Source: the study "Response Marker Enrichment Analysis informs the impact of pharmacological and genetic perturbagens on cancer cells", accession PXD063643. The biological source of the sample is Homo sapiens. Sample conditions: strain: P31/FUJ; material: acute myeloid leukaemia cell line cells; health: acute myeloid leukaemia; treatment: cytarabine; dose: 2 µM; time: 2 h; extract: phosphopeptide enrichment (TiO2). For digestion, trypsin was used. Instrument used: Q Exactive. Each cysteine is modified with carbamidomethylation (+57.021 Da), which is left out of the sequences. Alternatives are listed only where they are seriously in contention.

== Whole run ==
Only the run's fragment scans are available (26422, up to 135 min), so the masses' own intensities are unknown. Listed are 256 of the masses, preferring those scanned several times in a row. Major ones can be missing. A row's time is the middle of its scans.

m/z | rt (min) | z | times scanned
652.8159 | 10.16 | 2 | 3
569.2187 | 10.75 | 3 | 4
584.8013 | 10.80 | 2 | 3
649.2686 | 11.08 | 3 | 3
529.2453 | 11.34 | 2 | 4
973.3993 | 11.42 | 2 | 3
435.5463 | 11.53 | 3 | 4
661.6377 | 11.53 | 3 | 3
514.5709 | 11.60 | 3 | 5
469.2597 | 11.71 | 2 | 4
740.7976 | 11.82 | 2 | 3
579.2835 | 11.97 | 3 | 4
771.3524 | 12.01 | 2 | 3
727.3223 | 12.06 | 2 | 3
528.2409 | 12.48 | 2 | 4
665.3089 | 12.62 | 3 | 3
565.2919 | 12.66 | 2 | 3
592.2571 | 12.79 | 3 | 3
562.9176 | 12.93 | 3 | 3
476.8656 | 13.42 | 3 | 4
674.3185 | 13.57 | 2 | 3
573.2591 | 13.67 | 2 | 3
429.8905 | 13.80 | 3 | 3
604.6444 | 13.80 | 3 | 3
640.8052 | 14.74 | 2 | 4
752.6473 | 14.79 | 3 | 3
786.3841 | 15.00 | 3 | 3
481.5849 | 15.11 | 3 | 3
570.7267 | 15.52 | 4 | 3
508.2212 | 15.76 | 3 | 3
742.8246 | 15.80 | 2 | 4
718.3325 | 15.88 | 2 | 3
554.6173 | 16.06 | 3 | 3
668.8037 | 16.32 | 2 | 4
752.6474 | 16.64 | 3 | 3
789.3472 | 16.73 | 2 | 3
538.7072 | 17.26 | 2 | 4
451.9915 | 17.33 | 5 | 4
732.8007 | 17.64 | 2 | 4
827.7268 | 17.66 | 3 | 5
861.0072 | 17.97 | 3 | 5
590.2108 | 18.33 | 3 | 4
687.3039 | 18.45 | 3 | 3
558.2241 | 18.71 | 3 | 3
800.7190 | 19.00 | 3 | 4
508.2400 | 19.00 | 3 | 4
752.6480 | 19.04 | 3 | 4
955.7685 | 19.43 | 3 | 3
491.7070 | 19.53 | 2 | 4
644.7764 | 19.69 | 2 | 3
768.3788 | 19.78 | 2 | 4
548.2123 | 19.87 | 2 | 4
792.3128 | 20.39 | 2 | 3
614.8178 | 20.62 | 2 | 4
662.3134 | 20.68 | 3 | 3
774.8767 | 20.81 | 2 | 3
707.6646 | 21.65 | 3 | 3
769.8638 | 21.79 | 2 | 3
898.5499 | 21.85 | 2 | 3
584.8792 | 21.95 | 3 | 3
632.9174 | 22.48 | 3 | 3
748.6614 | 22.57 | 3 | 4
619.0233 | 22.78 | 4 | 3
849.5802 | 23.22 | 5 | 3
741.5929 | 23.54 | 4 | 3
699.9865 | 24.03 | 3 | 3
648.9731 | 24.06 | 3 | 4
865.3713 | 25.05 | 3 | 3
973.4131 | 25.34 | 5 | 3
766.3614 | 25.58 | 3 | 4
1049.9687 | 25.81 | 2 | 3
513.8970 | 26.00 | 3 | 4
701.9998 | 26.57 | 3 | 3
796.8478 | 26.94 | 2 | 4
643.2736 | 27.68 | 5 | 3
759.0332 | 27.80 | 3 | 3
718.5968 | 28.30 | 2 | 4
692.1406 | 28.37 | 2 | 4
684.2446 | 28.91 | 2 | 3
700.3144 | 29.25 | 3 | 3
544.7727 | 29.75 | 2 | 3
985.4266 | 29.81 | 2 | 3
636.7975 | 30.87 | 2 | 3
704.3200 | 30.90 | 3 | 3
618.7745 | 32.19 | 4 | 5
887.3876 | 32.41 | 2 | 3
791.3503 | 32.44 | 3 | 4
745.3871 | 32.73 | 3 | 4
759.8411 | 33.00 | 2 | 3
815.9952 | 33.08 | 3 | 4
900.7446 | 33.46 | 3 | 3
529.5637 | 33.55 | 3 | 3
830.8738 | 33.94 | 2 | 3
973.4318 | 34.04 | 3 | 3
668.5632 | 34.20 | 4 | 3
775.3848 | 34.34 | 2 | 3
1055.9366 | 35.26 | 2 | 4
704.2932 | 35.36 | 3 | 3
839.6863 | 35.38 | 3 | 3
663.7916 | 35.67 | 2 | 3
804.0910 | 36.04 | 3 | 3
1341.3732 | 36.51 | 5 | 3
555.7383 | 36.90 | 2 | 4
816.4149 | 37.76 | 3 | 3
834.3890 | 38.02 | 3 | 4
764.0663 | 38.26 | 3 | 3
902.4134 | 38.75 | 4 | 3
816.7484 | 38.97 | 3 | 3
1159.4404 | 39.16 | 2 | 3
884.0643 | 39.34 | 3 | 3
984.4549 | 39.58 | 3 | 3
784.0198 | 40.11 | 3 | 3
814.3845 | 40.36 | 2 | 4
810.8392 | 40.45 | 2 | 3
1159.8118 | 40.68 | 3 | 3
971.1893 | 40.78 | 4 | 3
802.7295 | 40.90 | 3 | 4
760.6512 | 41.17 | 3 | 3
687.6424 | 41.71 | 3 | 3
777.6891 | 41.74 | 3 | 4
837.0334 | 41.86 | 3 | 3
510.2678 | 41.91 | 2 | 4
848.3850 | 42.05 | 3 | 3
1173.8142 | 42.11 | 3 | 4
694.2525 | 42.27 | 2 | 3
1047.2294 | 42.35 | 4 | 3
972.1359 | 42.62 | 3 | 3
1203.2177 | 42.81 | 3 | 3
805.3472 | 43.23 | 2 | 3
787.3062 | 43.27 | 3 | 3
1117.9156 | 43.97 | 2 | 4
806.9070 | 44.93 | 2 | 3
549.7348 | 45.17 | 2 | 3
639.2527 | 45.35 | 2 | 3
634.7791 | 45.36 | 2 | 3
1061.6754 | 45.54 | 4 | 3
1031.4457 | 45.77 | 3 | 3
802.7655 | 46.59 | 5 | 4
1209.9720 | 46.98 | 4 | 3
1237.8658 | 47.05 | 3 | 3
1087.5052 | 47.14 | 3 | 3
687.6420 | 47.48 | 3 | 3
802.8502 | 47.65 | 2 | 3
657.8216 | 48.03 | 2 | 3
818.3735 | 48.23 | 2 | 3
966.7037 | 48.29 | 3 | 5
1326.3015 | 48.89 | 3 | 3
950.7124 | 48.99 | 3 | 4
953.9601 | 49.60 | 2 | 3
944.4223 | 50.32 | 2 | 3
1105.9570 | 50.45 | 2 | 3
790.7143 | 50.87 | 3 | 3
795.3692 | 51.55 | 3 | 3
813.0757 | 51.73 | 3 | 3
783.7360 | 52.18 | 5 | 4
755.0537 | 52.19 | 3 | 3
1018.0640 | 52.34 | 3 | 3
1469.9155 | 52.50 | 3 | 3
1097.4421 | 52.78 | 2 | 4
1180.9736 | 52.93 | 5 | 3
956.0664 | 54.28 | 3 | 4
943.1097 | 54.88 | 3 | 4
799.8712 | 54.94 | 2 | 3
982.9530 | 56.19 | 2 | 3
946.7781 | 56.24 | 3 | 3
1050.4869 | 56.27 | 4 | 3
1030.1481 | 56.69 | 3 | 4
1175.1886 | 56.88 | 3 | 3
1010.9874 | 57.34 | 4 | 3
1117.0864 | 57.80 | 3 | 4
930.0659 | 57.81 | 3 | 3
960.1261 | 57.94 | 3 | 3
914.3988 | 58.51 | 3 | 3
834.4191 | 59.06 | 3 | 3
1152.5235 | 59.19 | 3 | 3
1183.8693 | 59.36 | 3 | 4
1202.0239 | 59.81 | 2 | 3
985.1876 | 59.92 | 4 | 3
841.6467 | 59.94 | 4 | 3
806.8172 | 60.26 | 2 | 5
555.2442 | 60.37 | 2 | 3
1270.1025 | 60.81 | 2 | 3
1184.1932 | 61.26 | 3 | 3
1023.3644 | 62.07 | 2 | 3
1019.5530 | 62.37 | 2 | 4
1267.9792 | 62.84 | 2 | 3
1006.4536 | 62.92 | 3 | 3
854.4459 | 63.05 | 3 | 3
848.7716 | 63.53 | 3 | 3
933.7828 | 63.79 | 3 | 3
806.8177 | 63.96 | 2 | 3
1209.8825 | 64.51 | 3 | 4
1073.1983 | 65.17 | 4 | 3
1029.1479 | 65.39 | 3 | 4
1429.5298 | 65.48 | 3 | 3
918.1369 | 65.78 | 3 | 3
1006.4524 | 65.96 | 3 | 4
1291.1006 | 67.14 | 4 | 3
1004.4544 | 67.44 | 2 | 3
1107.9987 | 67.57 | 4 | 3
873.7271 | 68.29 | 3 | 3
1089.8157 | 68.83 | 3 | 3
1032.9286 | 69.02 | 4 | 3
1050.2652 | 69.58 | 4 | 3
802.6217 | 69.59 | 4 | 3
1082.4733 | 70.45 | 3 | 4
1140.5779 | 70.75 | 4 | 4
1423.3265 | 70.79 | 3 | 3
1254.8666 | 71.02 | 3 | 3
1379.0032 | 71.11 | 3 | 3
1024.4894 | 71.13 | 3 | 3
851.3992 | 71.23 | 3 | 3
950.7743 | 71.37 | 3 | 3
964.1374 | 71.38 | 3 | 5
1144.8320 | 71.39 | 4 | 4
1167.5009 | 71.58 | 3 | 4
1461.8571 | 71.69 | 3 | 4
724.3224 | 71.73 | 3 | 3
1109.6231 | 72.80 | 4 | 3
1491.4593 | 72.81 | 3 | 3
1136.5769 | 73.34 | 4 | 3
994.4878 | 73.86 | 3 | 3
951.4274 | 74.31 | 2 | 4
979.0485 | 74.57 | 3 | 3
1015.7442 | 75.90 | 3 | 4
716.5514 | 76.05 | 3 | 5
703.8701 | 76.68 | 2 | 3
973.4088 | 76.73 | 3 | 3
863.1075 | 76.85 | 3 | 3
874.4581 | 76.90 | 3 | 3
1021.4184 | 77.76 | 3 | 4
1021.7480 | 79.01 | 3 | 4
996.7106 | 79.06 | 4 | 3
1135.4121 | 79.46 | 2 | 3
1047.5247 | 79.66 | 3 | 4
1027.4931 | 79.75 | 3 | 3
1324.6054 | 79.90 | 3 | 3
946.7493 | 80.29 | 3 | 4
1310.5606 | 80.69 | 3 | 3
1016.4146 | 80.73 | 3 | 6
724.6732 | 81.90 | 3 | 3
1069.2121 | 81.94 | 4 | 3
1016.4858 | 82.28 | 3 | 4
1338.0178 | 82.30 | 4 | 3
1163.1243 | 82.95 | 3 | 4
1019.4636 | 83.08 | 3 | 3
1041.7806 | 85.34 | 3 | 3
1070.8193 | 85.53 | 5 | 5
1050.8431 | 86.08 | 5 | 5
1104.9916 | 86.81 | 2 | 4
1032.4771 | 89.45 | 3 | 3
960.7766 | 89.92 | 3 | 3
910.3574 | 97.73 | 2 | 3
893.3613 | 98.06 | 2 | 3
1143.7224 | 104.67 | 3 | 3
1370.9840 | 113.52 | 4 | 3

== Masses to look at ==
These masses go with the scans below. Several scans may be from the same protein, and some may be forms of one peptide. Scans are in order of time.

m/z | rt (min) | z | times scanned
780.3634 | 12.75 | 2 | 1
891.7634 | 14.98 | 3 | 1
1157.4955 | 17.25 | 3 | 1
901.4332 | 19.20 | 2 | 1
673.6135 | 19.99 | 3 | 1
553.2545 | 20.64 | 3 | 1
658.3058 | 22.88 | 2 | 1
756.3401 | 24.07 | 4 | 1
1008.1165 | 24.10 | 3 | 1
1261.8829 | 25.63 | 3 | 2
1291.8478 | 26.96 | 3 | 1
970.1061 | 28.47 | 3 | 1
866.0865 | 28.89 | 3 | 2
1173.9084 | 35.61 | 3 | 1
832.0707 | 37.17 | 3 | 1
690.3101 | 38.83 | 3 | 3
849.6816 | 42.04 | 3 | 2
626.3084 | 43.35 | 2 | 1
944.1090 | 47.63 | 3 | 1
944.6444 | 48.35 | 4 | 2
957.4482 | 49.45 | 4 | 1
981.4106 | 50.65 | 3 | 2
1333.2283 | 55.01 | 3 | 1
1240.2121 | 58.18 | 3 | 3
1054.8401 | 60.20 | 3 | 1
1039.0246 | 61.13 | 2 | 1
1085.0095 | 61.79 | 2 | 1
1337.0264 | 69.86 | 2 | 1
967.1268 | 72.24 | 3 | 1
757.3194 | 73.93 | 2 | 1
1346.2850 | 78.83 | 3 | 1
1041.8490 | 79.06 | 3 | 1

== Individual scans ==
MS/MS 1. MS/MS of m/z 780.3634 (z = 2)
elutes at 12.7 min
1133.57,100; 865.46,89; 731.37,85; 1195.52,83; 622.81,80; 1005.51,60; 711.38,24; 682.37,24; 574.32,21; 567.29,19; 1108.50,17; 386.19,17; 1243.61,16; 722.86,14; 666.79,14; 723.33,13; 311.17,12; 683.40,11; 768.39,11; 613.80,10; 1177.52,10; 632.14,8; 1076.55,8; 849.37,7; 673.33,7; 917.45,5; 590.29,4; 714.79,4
Putative IDs:
1. VTQGAAS[+79.9663]PGHGIQEK 99%
Matched peaks: b_3-H2O 311.17, y_12-H3PO4²⁺ 567.29, y_5 574.32, y_6 711.38, p-H3PO4²⁺ 731.37, y_7 768.39, y_8 865.46, y_10-H3PO4 1005.51, y_11-H3PO4 1076.55, y_12-H3PO4 1133.57

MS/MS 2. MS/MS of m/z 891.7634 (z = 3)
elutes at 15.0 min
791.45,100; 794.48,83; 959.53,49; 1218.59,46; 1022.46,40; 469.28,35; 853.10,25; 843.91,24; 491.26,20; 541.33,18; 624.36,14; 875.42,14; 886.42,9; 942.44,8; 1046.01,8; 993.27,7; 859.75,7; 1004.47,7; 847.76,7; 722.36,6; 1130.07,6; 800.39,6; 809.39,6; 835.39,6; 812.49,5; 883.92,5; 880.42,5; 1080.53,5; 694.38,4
Putative IDs:
1. KETTSGTSTEPVKNSS[+79.9663]PAPPQPAPGK 50%
2. KETTSGTSTEPVKNS[+79.9663]SPAPPQPAPGK 10%
Matched peaks for the leading candidate: y_5 469.28, internal-PAPPQ 491.26, y_7 694.38, b_14-NH3²⁺ 722.36, y_8 791.45, b_9-H2O 875.42, y_10 959.53, b_10-H2O 1004.47, b_10 1022.46, b_12 1218.59

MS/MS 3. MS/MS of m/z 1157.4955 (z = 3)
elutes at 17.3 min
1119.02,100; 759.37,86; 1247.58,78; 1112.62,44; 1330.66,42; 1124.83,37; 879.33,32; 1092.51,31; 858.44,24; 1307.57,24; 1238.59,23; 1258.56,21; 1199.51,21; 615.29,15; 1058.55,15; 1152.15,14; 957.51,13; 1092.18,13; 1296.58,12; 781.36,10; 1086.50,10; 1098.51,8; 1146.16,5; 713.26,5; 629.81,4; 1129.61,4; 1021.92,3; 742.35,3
Putative IDs:
1. SSSQRS[+79.9663]PS[+79.9663]PGPNHTSNSSNASNATVVPQNSSAR 55%
2. SS[+79.9663]SQRSPS[+79.9663]PGPNHTSNSSNASNATVVPQNSSAR 10%
3. SSS[+79.9663]QRSPS[+79.9663]PGPNHTSNSSNASNATVVPQNSSAR 10%
4. S[+79.9663]SSQRSPS[+79.9663]PGPNHTSNSSNASNATVVPQNSSAR 10%
Matched peaks for the leading candidate: b_6-H3PO4 615.29, b_6 713.26, y_7-NH3 742.35, y_7 759.37, y_8 858.44, b_8-H3PO4 879.33, y_9 957.51, b_20-H3PO4²⁺ 1021.92, y_10 1058.55, p-H3PO4³⁺ 1124.83, y_11 1129.61, y_25-H2O²⁺ 1238.59, y_25²⁺ 1247.58, b_26-H3PO4²⁺ 1307.57, y_13 1330.66

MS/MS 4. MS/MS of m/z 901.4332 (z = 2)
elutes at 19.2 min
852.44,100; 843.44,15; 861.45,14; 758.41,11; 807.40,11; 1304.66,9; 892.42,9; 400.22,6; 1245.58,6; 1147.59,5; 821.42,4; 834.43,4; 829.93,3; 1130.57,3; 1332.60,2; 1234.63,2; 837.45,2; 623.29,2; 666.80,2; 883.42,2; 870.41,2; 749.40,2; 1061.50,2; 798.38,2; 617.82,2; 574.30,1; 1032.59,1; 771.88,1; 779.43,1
Putative IDs:
1. STPLASPSPSPGRS[+79.9663]PQR 70%
2. STPLASPSPS[+79.9663]PGRSPQR 15%
Matched peaks for the leading candidate: y_3 400.22, y_11-H3PO4²⁺ 574.30, y_12-H3PO4²⁺ 617.82, y_11²⁺ 623.29, y_12²⁺ 666.80, y_15-H3PO4²⁺ 758.41, y_7-H3PO4 779.43, y_15-H2O²⁺ 798.38, y_15²⁺ 807.40, p-H3PO4²⁺ 852.44, p-H2O²⁺ 892.42, y_9 1061.50, y_11-H3PO4 1147.59, y_12-H3PO4 1234.63, y_11 1245.58, b_14-H3PO4 1304.66, y_12 1332.60

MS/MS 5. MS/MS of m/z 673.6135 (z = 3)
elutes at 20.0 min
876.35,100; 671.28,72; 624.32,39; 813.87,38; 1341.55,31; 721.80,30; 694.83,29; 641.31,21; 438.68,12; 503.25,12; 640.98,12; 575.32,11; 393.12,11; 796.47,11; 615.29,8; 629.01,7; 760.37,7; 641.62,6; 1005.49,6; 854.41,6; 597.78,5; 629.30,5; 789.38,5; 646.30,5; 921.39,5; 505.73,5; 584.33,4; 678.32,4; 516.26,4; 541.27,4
Putative IDs:
1. S[+79.9663]PQLATPGSSHPGEEECR 60%
Matched peaks: b_3 393.12, y_7²⁺ 438.68, y_12²⁺ 671.28, y_13²⁺ 721.80, y_15²⁺ 813.87, y_7 876.35, y_12 1341.55

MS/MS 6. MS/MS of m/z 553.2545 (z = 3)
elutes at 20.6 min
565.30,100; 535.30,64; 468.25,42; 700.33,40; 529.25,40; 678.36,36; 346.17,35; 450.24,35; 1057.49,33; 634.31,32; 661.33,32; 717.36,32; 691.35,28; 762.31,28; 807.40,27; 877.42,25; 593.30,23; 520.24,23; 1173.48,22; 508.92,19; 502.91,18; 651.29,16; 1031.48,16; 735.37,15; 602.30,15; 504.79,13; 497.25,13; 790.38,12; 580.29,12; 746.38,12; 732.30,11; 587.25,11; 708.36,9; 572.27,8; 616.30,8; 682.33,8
Putative IDs:
1. ENIKPNETS[+79.9663]PSFSK 90%
Matched peaks: y_4-H2O 450.24, y_4 468.25, y_5 565.30, y_10²⁺ 587.25, y_11-H3PO4²⁺ 602.30, y_6-H3PO4 634.31, y_11²⁺ 651.29, b_6-H2O 678.36, y_6 732.30, y_7-H3PO4 735.37, b_7-H2O 807.40, y_10 1173.48

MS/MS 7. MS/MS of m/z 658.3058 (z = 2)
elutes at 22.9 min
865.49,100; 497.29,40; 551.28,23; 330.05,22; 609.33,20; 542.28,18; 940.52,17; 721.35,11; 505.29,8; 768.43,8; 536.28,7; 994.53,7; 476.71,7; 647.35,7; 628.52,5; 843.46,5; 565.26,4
Putative IDs:
1. GS[+79.9663]PEPSALPPQR 90%
Matched peaks: y_4 497.29, p-H3PO4²⁺ 609.33, b_8-H3PO4 721.35, y_7 768.43, y_8 865.49, y_9 994.53

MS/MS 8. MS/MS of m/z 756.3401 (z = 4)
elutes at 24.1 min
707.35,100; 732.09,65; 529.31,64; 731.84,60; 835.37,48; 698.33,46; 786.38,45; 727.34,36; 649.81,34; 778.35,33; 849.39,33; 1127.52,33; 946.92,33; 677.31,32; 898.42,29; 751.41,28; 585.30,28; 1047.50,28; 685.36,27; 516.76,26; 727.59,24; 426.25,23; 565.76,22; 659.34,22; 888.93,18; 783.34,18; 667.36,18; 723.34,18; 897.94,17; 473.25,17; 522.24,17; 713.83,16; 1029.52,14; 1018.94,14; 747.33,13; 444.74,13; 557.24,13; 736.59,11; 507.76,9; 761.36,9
Putative IDs:
1. RSS[+79.9663]LPLDHGSPAQENPESEKSS[+79.9663]PAVSR 45%
2. RS[+79.9663]SLPLDHGSPAQENPESEKSS[+79.9663]PAVSR 30%
3. RSS[+79.9663]LPLDHGSPAQENPESEKS[+79.9663]SPAVSR 10%
4. RS[+79.9663]SLPLDHGSPAQENPESEKS[+79.9663]SPAVSR 5%
Matched peaks for the leading candidate: b_4-H3PO4 426.25, b_8-H3PO4²⁺ 444.74, b_9-H3PO4²⁺ 473.25, b_10-H3PO4²⁺ 516.76, b_9²⁺ 522.24, y_5 529.31, b_15³⁺ 557.24, b_10²⁺ 565.76, b_12²⁺ 649.81, y_12²⁺ 677.31, y_7-H3PO4 685.36, b_13²⁺ 713.83, p-H3PO4⁴⁺ 731.84, p-H3PO4⁴⁺ iso1 732.09, b_20³⁺ 747.33, b_7-H3PO4 751.41, b_14²⁺ 778.35, y_7 783.34, b_15-H3PO4²⁺ 786.38, b_15²⁺ 835.37, b_7 849.39, y_17-H3PO4²⁺ 897.94, y_17²⁺ 946.92, y_19²⁺ 1018.94, y_10-H3PO4 1029.52, y_10 1127.52

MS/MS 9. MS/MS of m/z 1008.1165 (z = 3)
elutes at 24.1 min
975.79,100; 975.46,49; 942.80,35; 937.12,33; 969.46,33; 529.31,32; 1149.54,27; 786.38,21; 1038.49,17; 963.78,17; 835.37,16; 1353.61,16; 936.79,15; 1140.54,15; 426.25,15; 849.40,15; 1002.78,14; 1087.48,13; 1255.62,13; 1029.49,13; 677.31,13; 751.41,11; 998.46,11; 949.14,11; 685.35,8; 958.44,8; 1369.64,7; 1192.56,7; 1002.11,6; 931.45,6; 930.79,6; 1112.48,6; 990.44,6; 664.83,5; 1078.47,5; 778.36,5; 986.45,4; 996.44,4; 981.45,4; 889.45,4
Putative IDs:
1. RS[+79.9663]SLPLDHGSPAQENPESEKSS[+79.9663]PAVSR 35%
2. RSS[+79.9663]LPLDHGSPAQENPESEKSS[+79.9663]PAVSR 30%
3. RS[+79.9663]SLPLDHGSPAQENPESEKS[+79.9663]SPAVSR 10%
4. RSS[+79.9663]LPLDHGSPAQENPESEKS[+79.9663]SPAVSR 10%
Matched peaks for the leading candidate: b_4-H3PO4 426.25, y_5 529.31, b_13-H3PO4²⁺ 664.83, y_12²⁺ 677.31, y_7-H3PO4 685.35, b_7-H3PO4 751.41, b_14²⁺ 778.36, b_15-H3PO4²⁺ 786.38, b_15²⁺ 835.37, b_7 849.40, p-H3PO4³⁺ 975.46, p-H3PO4³⁺ iso1 975.79, y_18-H2O²⁺ 981.45, b_8 986.45, y_18²⁺ 990.44, p-H2O³⁺ 1002.11, y_20-H3PO4²⁺ 1038.49, y_20-H2O²⁺ 1078.47, y_20²⁺ 1087.48, b_10-H2O 1112.48, y_12-H3PO4 1255.62, y_12 1353.61

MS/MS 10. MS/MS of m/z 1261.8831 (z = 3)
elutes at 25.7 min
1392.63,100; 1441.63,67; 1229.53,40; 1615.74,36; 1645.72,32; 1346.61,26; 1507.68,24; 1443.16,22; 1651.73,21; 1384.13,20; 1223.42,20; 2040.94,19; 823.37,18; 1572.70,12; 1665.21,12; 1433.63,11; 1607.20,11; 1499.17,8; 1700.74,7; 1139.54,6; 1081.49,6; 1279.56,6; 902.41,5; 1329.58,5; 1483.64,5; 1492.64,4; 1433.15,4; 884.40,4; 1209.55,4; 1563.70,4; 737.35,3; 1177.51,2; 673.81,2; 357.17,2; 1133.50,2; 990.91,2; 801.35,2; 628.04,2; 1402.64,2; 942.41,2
Putative IDs:
1. VGVEASEETPQTSSSSARPGT[+79.9663]PSDHQSQEASQFER 80%
Matched peaks: y_11²⁺ 673.81, y_14²⁺ 823.37, b_9-H2O 884.40, b_9 902.41, y_17²⁺ 990.91, y_9 1081.49, y_10 1209.55, y_11-NH3 1329.58, y_11 1346.61, y_26-H3PO4²⁺ 1392.63, b_14 1402.64, y_26²⁺ 1441.63, y_27-H3PO4²⁺ 1443.16, y_27-NH3²⁺ 1483.64, y_28-H3PO4²⁺ 1507.68, y_14 1645.72, b_21-H3PO4 2040.94

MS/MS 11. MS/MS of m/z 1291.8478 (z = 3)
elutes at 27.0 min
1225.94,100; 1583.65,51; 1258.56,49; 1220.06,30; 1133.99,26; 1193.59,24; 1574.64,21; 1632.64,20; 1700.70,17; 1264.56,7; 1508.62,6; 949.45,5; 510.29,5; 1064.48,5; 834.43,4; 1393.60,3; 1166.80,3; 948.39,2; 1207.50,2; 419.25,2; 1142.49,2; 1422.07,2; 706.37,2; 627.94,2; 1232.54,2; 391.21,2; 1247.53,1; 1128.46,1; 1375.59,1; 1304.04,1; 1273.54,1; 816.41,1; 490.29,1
Putative IDs:
1. FKPHPS[+79.9663]NMMSKLSS[+79.9663]EDEEEDEAEDDQSEASGKK isolated at M+2 15%
2. FKPHPS[+79.9663]NMMSKLS[+79.9663]SEDEEEDEAEDDQSEASGKK isolated at M+2 15%
3. FKPHPS[+79.9663]NMMS[+79.9663]KLSSEDEEEDEAEDDQSEASGKK isolated at M+2 15%
4. FKPHPSNMMS[+79.9663]KLSS[+79.9663]EDEEEDEAEDDQSEASGKK isolated at M+2 15%
Matched peaks for the leading candidate: y_4 419.25, y_5 490.29, b_4 510.29, y_7 706.37, y_8-H2O 816.41, y_8 834.43, y_17²⁺ 948.39, y_9 949.45, y_10 1064.48, y_12-NH3 1247.53, y_12 1264.56, y_13-H2O 1375.59, y_13 1393.60, y_14 1508.62, y_29-H3PO4²⁺ 1632.64

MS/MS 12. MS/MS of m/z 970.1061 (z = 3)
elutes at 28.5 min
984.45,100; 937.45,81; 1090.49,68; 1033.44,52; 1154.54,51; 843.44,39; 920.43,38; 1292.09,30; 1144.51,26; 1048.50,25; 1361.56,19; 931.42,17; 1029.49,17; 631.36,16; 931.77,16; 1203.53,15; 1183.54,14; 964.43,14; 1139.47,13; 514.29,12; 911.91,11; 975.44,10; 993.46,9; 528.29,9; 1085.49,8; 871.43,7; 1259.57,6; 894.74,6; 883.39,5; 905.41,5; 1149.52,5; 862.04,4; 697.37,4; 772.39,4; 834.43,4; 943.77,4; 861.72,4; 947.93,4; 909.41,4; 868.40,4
Putative IDs:
1. KVSMGKPDPLRDS[+79.9663]GTDDQEEEPLER 80%
2. KVSMGKPDPLRDSGT[+79.9663]DDQEEEPLER 5%
Matched peaks for the leading candidate: y_4 514.29, b_6 631.36, b_13-H3PO4²⁺ 697.37, y_6 772.39, b_8 843.44, b_17-H2O²⁺ 931.42, p-H3PO4³⁺ 937.45, p-NH3³⁺ 964.43, y_17-H3PO4²⁺ 984.45, y_8 1029.49, y_17²⁺ 1033.44, y_19-H3PO4²⁺ 1090.49, y_19²⁺ 1139.47, y_9 1144.51, y_20-H3PO4²⁺ 1154.54, y_20²⁺ 1203.53, y_23-H3PO4²⁺ 1292.09

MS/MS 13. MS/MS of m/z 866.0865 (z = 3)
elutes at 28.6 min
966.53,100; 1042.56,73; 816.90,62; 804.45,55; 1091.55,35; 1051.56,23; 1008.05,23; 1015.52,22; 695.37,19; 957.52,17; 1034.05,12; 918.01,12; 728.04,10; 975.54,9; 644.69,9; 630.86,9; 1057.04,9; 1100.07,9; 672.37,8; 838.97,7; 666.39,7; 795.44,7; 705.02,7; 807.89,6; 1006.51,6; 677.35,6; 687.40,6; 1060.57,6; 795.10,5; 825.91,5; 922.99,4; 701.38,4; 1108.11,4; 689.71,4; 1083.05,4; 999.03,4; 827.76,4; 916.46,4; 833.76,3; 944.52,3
Putative IDs:
1. GQLST[+79.9663]PTGS[+79.9663]PHLTTVHRPLPPSR 80%
2. GQLS[+79.9663]TPTGS[+79.9663]PHLTTVHRPLPPSR 10%
Matched peaks for the leading candidate: y_11²⁺ 630.86, y_6 666.39, y_12²⁺ 687.40, y_14-H2O²⁺ 795.44, y_14²⁺ 804.45, y_15-H3PO4²⁺ 838.97, y_16²⁺ 916.46, y_17-H3PO4²⁺ 918.01, y_18-H3PO4²⁺ 966.53, y_18-H2O²⁺ 1006.51, y_18²⁺ 1015.52, y_19-H3PO4²⁺ 1057.04

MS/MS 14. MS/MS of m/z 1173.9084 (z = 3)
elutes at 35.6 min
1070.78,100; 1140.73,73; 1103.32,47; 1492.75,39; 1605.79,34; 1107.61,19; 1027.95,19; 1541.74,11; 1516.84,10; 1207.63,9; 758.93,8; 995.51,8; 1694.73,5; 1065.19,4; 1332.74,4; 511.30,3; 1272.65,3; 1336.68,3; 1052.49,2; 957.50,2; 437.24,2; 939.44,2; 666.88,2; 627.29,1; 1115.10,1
Putative IDs:
1. PLPEPSEQEGESVKAS[+79.9663]QEPSPKPGTEVIPAAPR isolated at M+1 70%
2. PLPEPSEQEGES[+79.9663]VKASQEPSPKPGTEVIPAAPR isolated at M+1 15%
Matched peaks for the leading candidate: b_4 437.24, y_5 511.30, y_13²⁺ 666.88, y_15²⁺ 758.93, y_19-H3PO4²⁺ 957.50, y_11 1107.61, y_24-H3PO4²⁺ 1207.63, y_13 1332.74, y_29-H3PO4²⁺ 1492.75, y_15 1516.84, y_29²⁺ 1541.74, y_31-H3PO4²⁺ 1605.79

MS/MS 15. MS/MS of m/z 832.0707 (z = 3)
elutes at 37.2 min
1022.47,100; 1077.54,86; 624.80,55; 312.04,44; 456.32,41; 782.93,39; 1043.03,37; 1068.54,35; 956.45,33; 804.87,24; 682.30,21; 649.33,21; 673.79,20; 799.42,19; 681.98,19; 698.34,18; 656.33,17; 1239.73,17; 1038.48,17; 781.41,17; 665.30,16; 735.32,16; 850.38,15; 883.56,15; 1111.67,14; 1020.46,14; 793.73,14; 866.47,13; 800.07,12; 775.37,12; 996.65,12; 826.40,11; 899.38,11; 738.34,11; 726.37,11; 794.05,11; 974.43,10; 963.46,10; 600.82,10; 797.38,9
Putative IDs:
1. NKS[+79.9663]TSSAMSGSHQDLSVIQPIVK 20%
2. NKSTSS[+79.9663]AMSGSHQDLSVIQPIVK 15%
3. NKSTS[+79.9663]SAMSGSHQDLSVIQPIVK 15%
4. NKSTSSAMS[+79.9663]GSHQDLSVIQPIVK 15%
Matched peaks for the leading candidate: y_4 456.32, y_22³⁺ 794.05, p-H3PO4³⁺ 799.42, p-NH3³⁺ 826.40, b_17-H3PO4²⁺ 850.38, y_8 883.56, b_17²⁺ 899.38, y_9 996.65, b_11-H3PO4 1020.46, y_20²⁺ 1043.03, y_21-H3PO4²⁺ 1077.54, y_10 1111.67, y_11 1239.73

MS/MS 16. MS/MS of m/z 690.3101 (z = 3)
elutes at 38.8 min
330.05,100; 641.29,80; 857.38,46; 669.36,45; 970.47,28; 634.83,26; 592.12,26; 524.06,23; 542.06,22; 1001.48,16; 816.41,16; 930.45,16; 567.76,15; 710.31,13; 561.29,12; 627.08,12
Putative IDs:
1. S[+79.9663]PTGPSNSFLANM[+15.9949]GGTVAHK 60%
2. SPTGPS[+79.9663]NSFLANM[+15.9949]GGTVAHK 10%
3. SPTGPSNS[+79.9663]FLANM[+15.9949]GGTVAHK 10%
4. SPT[+79.9663]GPSNSFLANM[+15.9949]GGTVAHK 10%
Matched peaks for the leading candidate: y_7 669.36, b_8-H3PO4 710.31, y_8 816.41, b_9-H3PO4 857.38, y_9 930.45, b_10-H3PO4 970.47, y_10 1001.48

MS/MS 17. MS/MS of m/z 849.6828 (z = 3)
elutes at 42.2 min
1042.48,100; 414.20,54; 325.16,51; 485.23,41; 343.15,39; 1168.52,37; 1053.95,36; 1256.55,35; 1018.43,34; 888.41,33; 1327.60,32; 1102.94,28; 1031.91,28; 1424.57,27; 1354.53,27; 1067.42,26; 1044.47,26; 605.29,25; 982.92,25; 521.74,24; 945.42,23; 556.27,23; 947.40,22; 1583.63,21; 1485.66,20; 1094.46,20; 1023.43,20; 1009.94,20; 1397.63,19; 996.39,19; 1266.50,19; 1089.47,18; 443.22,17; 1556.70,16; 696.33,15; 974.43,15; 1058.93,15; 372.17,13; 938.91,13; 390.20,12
Putative IDs:
1. AASAAAAS[+79.9663]AAAASAASGS[+79.9663]PGPGEGSAGGEK 70%
2. AAS[+79.9663]AAAASAAAASAASGS[+79.9663]PGPGEGSAGGEK 10%
3. AASAAAASAAAAS[+79.9663]AASGS[+79.9663]PGPGEGSAGGEK 5%
Matched peaks for the leading candidate: y_4 390.20, b_6 443.22, y_12²⁺ 521.74, y_7 605.29, y_10 888.41, y_11 945.42, b_12-H2O 947.40, y_12 1042.48, y_14-H3PO4 1168.52, y_14 1266.50, y_17-H3PO4 1397.63, y_16 1424.57

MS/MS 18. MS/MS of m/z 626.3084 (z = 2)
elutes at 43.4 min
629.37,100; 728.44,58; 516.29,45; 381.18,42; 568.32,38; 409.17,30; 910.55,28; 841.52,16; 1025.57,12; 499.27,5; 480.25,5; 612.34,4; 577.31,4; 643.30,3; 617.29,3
Putative IDs:
1. QDS[+79.9663]LVINLNR 99%
Matched peaks: y_4-NH3 499.27, y_4 516.29, p-H3PO4²⁺ 577.31, y_5-NH3 612.34, p-H2O²⁺ 617.29, y_5 629.37, y_6 728.44, y_7 841.52, y_8-H3PO4 910.55, y_9-H3PO4 1025.57

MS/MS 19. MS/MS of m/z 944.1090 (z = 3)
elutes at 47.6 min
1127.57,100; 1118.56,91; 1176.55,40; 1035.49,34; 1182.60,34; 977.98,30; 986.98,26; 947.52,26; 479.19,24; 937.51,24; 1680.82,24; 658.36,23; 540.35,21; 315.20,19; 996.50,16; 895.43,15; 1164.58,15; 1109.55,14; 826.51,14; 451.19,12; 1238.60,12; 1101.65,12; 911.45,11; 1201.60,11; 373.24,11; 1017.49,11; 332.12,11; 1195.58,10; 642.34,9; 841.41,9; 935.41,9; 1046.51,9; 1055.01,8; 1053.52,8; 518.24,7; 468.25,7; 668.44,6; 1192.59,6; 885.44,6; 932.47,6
Putative IDs:
1. SPM[+15.9949]FPALGEASS[+79.9663]DDDLFQSAKPKPAK 45%
2. SPM[+15.9949]FPALGEAS[+79.9663]SDDDLFQSAKPKPAK 40%
Matched peaks for the leading candidate: y_3 315.20, b_3 332.12, b_4 479.19, y_5 540.35, y_6 668.44, y_8 826.51, p-H3PO4³⁺ 911.45, y_19-H3PO4²⁺ 986.98, b_10 1017.49, y_10 1101.65, y_22-H3PO4²⁺ 1127.57, y_22²⁺ 1176.55

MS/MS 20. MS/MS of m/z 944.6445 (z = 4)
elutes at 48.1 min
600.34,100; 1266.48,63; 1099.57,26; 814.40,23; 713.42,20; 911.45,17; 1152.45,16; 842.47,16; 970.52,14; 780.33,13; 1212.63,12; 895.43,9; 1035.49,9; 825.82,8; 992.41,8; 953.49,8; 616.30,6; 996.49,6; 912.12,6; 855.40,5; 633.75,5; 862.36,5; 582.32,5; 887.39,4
Putative IDs:
1. N[+0.9840]GFPHPEPDCNPSEAASEES[+79.9663]NSEIEQEIPVEQK 90%
Matched peaks: y_5-H2O 582.32, y_5 600.34, b_11²⁺ 633.75, y_6 713.42, b_7 780.33, b_15²⁺ 825.82, y_7 842.47, y_14²⁺ 855.40, y_8-NH3 953.49, y_8 970.52, b_9 992.41, y_9 1099.57, b_10 1152.45, y_10 1212.63, b_11 1266.48

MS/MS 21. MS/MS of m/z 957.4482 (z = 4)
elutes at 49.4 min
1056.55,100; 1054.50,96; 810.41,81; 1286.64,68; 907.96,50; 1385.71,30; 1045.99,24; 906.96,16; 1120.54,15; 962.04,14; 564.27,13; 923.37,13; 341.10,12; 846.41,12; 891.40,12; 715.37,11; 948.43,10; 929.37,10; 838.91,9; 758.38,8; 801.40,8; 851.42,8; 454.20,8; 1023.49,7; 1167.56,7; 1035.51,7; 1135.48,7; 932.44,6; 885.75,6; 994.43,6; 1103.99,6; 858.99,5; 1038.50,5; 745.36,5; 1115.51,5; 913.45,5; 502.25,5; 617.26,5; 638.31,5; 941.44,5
Putative IDs:
1. NIS[+79.9663]AGSLGSLLGHHHGQGAESDPHVTEPLMGGVPETR isolated at M+2 20%
2. NISAGS[+79.9663]LGSLLGHHHGQGAESDPHVTEPLMGGVPETR isolated at M+2 15%
3. NISAGSLGS[+79.9663]LLGHHHGQGAESDPHVTEPLMGGVPETR isolated at M+2 15%
4. NISAGSLGSLLGHHHGQGAES[+79.9663]DPHVTEPLMGGVPETR isolated at M+2 5%
Matched peaks for the leading candidate: y_7 715.37, y_15-H2O²⁺ 801.40, y_15²⁺ 810.41, y_8 846.41, p-H3PO4⁴⁺ 932.44, b_22-H3PO4²⁺ 1054.50, y_10 1056.55, y_33³⁺ 1120.54, y_12 1286.64, y_13 1385.71

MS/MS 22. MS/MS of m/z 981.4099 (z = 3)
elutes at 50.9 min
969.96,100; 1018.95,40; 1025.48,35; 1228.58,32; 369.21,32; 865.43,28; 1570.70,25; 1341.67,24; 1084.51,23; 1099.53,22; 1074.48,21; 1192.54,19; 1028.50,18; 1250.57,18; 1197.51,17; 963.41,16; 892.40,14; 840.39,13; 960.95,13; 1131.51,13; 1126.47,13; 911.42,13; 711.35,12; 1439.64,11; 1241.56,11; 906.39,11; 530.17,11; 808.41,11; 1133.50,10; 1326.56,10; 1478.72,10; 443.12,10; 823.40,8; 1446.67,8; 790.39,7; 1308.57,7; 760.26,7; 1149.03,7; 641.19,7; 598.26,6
Putative IDs:
1. ESEDSETQPFDTHLEAYGPCLS[+79.9663]PPR 99%
Matched peaks: b_5-H2O 530.17, internal-PFDTH 598.26, internal-PFDTHL 711.35, b_7-H2O 760.26, y_14-H3PO4²⁺ 790.39, y_7-H3PO4 808.41, y_8-H3PO4 865.43, y_7 906.39, y_8 963.41, y_17-H3PO4²⁺ 969.96, y_17²⁺ 1018.95, y_9-H3PO4 1028.50, y_19-H3PO4²⁺ 1084.51, y_10-H3PO4 1099.53, y_9 1126.47, y_19²⁺ 1133.50, y_20-H3PO4²⁺ 1149.03, y_21-H3PO4²⁺ 1192.54, y_10 1197.51, y_11-H3PO4 1228.58, y_11 1326.56, y_12-H3PO4 1341.67, y_12 1439.64, y_13-H3PO4 1478.72

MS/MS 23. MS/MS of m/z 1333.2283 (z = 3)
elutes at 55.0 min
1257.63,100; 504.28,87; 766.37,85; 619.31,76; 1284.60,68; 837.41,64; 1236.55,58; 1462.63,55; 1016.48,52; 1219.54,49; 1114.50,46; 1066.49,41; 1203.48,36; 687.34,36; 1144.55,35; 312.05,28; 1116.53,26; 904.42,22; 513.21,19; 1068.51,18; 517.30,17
Putative IDs:
1. KLSGEGDTDLGALSNDGSDDGPSVMDETS[+79.9663]NDAFDSLER isolated at M+1 70%
2. KLSGEGDTDLGALSNDGSDDGPSVMDET[+79.9663]SNDAFDSLER isolated at M+1 15%
Matched peaks for the leading candidate: y_4 504.28, y_5 619.31, b_7 687.34, y_6 766.37, y_7 837.41, b_10 1016.48, y_9 1066.49, b_12 1144.55, y_11-H3PO4 1236.55, b_13 1257.63

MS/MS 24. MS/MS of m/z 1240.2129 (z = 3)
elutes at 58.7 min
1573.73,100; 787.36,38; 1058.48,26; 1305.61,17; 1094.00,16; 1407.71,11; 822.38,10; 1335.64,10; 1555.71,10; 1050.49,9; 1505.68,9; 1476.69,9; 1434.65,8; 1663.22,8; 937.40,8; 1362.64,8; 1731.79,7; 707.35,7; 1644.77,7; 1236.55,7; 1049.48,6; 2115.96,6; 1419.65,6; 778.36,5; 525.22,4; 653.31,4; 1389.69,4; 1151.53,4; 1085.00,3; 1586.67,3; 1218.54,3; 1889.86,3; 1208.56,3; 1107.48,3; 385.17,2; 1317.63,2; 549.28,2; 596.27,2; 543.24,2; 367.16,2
Putative IDs:
1. LAS[+79.9663]PSGSTSS[+79.9663]GLEVVAPEGTSAPGGGPGTLDDSATICR 15%
2. LAS[+79.9663]PSGSTS[+79.9663]SGLEVVAPEGTSAPGGGPGTLDDSATICR 15%
3. LAS[+79.9663]PSGS[+79.9663]TSSGLEVVAPEGTSAPGGGPGTLDDSATICR 10%
4. LAS[+79.9663]PS[+79.9663]GSTSSGLEVVAPEGTSAPGGGPGTLDDSATICR 10%
Matched peaks for the leading candidate: internal-PEGT 385.17, internal-PEGTSA 543.24, y_4 549.28, y_11-NH3²⁺ 596.27, y_12²⁺ 653.31, y_6 707.35, y_16-H2O²⁺ 778.36, y_16²⁺ 787.36, y_7 822.38, y_8 937.40, y_22-H2O²⁺ 1049.48, y_9 1050.49, y_22²⁺ 1058.48, y_23-H2O²⁺ 1085.00, y_23²⁺ 1094.00, b_12-H3PO4 1107.48, y_10 1151.53, y_11 1208.56, y_12 1305.61, y_13 1362.64, y_14 1419.65, b_15-H3PO4 1434.65, y_15 1476.69, b_16-H3PO4 1505.68, y_16-H2O 1555.71, y_16 1573.73, y_17 1644.77, y_18 1731.79, y_20 1889.86, y_22 2115.96

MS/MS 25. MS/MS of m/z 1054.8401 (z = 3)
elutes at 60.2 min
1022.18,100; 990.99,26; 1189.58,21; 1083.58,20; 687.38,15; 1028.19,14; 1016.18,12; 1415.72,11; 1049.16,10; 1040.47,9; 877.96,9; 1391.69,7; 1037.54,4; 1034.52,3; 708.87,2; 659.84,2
Putative IDs:
1. RGSMNNELLS[+79.9663]PEFGPVRDPLADGVEGLGR 30%
2. RGS[+79.9663]MNNELLSPEFGPVRDPLADGVEGLGR 30%
Matched peaks for the leading candidate: y_7 687.38, y_17²⁺ 877.96, p-H3PO4³⁺ 1022.18, b_18²⁺ 1040.47, p-NH3³⁺ 1049.16, y_11 1083.58, b_22-H3PO4²⁺ 1189.58

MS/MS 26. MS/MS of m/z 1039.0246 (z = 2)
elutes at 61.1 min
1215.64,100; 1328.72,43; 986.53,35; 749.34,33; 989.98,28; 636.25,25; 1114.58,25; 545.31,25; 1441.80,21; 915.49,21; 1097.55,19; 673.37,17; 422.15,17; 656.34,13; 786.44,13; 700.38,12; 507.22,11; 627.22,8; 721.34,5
Putative IDs:
1. DVYEELLTQAEIQGNINK 99%
Matched peaks: y_5 545.31, b_5 636.25, y_6-NH3 656.34, y_6 673.37, a_6 721.34, b_6 749.34, y_7 786.44, y_8 915.49, y_9 986.53, y_10-NH3 1097.55, y_10 1114.58, y_11 1215.64, y_12 1328.72, y_13 1441.80

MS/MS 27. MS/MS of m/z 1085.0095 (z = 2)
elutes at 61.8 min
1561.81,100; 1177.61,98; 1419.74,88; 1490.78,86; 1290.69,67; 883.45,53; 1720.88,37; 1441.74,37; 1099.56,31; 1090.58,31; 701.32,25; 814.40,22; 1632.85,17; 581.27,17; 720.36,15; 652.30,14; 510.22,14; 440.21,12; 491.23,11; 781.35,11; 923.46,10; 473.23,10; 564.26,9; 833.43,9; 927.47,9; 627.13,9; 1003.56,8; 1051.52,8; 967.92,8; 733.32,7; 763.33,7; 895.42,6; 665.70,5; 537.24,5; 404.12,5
Putative IDs:
1. GS[+79.9663]PQSAAAELSSGLLASAAASSR 85%
2. GSPQS[+79.9663]AAAELSSGLLASAAASSR 5%
Matched peaks for the leading candidate: b_7-H3PO4 581.27, b_8-H3PO4 652.30, y_8 720.36, b_9-H3PO4 781.35, y_11 1003.56, y_12 1090.58, y_13 1177.61, y_14 1290.69, y_15 1419.74, y_16 1490.78, y_17 1561.81, y_18 1632.85

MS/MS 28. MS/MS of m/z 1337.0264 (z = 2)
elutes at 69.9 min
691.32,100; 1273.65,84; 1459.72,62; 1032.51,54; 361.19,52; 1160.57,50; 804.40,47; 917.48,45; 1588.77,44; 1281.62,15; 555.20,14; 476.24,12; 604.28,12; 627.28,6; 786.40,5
Putative IDs:
1. EEENADS[+79.9663]DDEGELQDLLSQDWR 90%
Matched peaks: y_2 361.19, b_5-H2O 555.20, y_4 604.28, y_5 691.32, y_6 804.40, y_7 917.48, y_8 1032.51, y_9 1160.57, y_10 1273.65, y_12 1459.72, y_13 1588.77

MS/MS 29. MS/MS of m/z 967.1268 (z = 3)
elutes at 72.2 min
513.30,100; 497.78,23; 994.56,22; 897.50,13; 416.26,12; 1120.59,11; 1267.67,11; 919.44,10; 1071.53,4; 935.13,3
Putative IDs:
1. VSLLFEDDVDSGGSLFGS[+79.9663]PPTSVPPATK 85%
Matched peaks: y_10²⁺ 497.78, y_5 513.30, y_9 897.50, b_8 919.44, y_10 994.56, y_12-H3PO4 1120.59, y_13-H3PO4 1267.67

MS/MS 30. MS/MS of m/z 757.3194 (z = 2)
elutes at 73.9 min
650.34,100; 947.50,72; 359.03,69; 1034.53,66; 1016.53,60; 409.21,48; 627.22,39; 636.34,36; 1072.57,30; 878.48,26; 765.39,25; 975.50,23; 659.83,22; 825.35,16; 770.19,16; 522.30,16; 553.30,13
Putative IDs:
1. S[+79.9663]LTSS[+79.9663]LENIFSR 85%
2. SLT[+79.9663]SS[+79.9663]LENIFSR 10%
Matched peaks for the leading candidate: y_3 409.21, y_4 522.30, y_5 636.34, y_6 765.39, y_7 878.48, y_8-H3PO4 947.50, y_9-H3PO4 1034.53

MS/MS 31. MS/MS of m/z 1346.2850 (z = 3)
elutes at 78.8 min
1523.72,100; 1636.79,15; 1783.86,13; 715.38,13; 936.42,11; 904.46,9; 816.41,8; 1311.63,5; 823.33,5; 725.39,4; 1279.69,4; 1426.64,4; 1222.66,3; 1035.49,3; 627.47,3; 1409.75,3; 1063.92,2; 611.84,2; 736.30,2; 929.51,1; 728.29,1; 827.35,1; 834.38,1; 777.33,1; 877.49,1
Putative IDs:
1. DDPNTNAVATEETRSES[+79.9663]ELLFLPDYLVLSNCETGR isolated at M+1 30%
2. DDPNTNAVATEETRS[+79.9663]ESELLFLPDYLVLSNCETGR isolated at M+1 25%
3. DDPNTNAVAT[+79.9663]EETRSESELLFLPDYLVLSNCETGR isolated at M+1 20%
4. DDPNTNAVATEET[+79.9663]RSESELLFLPDYLVLSNCETGR isolated at M+1 15%
Matched peaks for the leading candidate: b_7 728.29, y_6 736.30, y_7 823.33, b_8 827.35, y_8 936.42, y_9 1035.49, y_11 1311.63, y_12 1426.64, y_13 1523.72, y_14 1636.79, y_15 1783.86

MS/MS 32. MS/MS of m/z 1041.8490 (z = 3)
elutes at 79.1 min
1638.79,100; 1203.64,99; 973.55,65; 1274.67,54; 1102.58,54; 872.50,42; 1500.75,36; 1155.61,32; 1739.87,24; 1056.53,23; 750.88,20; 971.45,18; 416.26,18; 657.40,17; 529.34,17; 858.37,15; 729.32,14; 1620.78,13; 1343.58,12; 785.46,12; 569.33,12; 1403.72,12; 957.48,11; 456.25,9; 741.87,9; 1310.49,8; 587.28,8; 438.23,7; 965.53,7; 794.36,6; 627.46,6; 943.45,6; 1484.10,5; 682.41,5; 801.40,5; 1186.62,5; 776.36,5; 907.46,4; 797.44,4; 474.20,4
Putative IDs:
1. LGVADIIDCVVLTSS[+79.9663]PEATETSQQLQLR 65%
2. LGVADIIDCVVLTS[+79.9663]SPEATETSQQLQLR 20%
3. LGVADIIDCVVLT[+79.9663]SSPEATETSQQLQLR 15%
Matched peaks for the leading candidate: y_3 416.26, b_5-H2O 438.23, b_5 456.25, internal-DCVV 474.20, y_4 529.34, b_6 569.33, y_5 657.40, b_7 682.41, y_13-H2O²⁺ 741.87, y_13²⁺ 750.88, y_6 785.46, b_8 797.44, y_7 872.50, b_9 957.48, y_8 973.55, b_10 1056.53, y_9 1102.58, b_11 1155.61, y_10-NH3 1186.62, y_10 1203.64, y_11 1274.67, y_12 1403.72, y_13 1500.75

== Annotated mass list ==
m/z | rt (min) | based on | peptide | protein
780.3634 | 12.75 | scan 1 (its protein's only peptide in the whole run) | VTQGAAS[+79.9663]PGHGIQEK | SP110 (rests on one peptide)
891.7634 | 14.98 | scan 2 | KETTSGTSTEPVKNSS[+79.9663]PAPPQPAPGK (uncertain) | CDK12, if the peptide is right
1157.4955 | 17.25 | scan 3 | SSSQRS[+79.9663]PS[+79.9663]PGPNHTSNSSNASNATVVPQNSSAR (uncertain) | WAC, if the peptide is right
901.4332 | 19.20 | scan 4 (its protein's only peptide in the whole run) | STPLASPSPSPGRS[+79.9663]PQR (site uncertain) | AHCTF1 (rests on one peptide)
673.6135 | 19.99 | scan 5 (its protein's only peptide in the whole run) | S[+79.9663]PQLATPGSSHPGEEECR (uncertain) | SETD5, if the peptide is right (rests on one peptide)
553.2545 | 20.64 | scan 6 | ENIKPNETS[+79.9663]PSFSK | ATXN2
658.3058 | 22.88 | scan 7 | GS[+79.9663]PEPSALPPQR | PITPNM1
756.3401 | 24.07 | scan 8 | RSS[+79.9663]LPLDHGSPAQENPESEKSS[+79.9663]PAVSR (site uncertain) | DENND4C
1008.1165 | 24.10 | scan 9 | RS[+79.9663]SLPLDHGSPAQENPESEKSS[+79.9663]PAVSR (site uncertain) | DENND4C
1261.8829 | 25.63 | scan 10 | VGVEASEETPQTSSSSARPGT[+79.9663]PSDHQSQEASQFER (uncertain) | GIGYF2, if the peptide is right
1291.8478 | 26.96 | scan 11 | FKPHPS[+79.9663]NMMSKLSS[+79.9663]EDEEEDEAEDDQSEASGKK isolated at M+2 (only a guess) | NGDN, if the peptide is right
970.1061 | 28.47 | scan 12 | KVSMGKPDPLRDS[+79.9663]GTDDQEEEPLER (site uncertain) | RNASEH2C
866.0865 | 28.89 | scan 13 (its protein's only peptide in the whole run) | GQLST[+79.9663]PTGS[+79.9663]PHLTTVHRPLPPSR (site uncertain) | PHACTR3 (rests on one peptide)
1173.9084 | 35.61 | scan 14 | PLPEPSEQEGESVKAS[+79.9663]QEPSPKPGTEVIPAAPR isolated at M+1 (site uncertain) | FLYWCH2
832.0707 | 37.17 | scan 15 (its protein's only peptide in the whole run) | NKS[+79.9663]TSSAMSGSHQDLSVIQPIVK (only a guess) | RAB3IP, if the peptide is right (rests on one peptide)
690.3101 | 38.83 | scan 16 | S[+79.9663]PTGPSNSFLANM[+15.9949]GGTVAHK (site uncertain) | RBM17
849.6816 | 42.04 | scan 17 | AASAAAAS[+79.9663]AAAASAASGS[+79.9663]PGPGEGSAGGEK (site uncertain) | TRIM28
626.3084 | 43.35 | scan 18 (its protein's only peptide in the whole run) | QDS[+79.9663]LVINLNR | SUPT16H (rests on one peptide)
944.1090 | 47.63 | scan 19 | SPM[+15.9949]FPALGEASS[+79.9663]DDDLFQSAKPKPAK (site uncertain) | WASHC2A (or a close relative)
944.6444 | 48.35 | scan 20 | N[+0.9840]GFPHPEPDCNPSEAASEES[+79.9663]NSEIEQEIPVEQK | DDX21
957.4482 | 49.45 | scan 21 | NIS[+79.9663]AGSLGSLLGHHHGQGAESDPHVTEPLMGGVPETR isolated at M+2 (only a guess) | SLC4A2, if the peptide is right
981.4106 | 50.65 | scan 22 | ESEDSETQPFDTHLEAYGPCLS[+79.9663]PPR | MDC1
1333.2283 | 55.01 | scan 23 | KLSGEGDTDLGALSNDGSDDGPSVMDETS[+79.9663]NDAFDSLER isolated at M+1 (site uncertain) | ZNF609
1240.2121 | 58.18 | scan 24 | LAS[+79.9663]PSGSTSS[+79.9663]GLEVVAPEGTSAPGGGPGTLDDSATICR (only a guess) | TRIM28, if the peptide is right
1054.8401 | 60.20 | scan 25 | RGSMNNELLS[+79.9663]PEFGPVRDPLADGVEGLGR (only a guess) | PITPNM1, if the peptide is right
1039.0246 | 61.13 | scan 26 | DVYEELLTQAEIQGNINK | IQGAP1
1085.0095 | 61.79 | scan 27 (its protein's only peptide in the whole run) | GS[+79.9663]PQSAAAELSSGLLASAAASSR (site uncertain) | FOXC1 (rests on one peptide)
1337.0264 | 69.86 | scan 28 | EEENADS[+79.9663]DDEGELQDLLSQDWR | ZNF830
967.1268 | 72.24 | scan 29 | VSLLFEDDVDSGGSLFGS[+79.9663]PPTSVPPATK | WASHC2A (or a close relative)
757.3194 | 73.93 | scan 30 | S[+79.9663]LTSS[+79.9663]LENIFSR (site uncertain) | TBC1D4
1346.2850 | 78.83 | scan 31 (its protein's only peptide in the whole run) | DDPNTNAVATEETRSES[+79.9663]ELLFLPDYLVLSNCETGR isolated at M+1 (site uncertain) | GAB3 (rests on one peptide)
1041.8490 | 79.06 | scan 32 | LGVADIIDCVVLTSS[+79.9663]PEATETSQQLQLR (site uncertain) | NFATC2IP

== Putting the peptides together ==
- Scans 19 and 29: 2 peptides of WASH complex subunit 2A (WASHC2A, Q641Q2). These scans cover residues 687-714 and 1169-1194 of its 1341 residues. Each could also come from a close relative.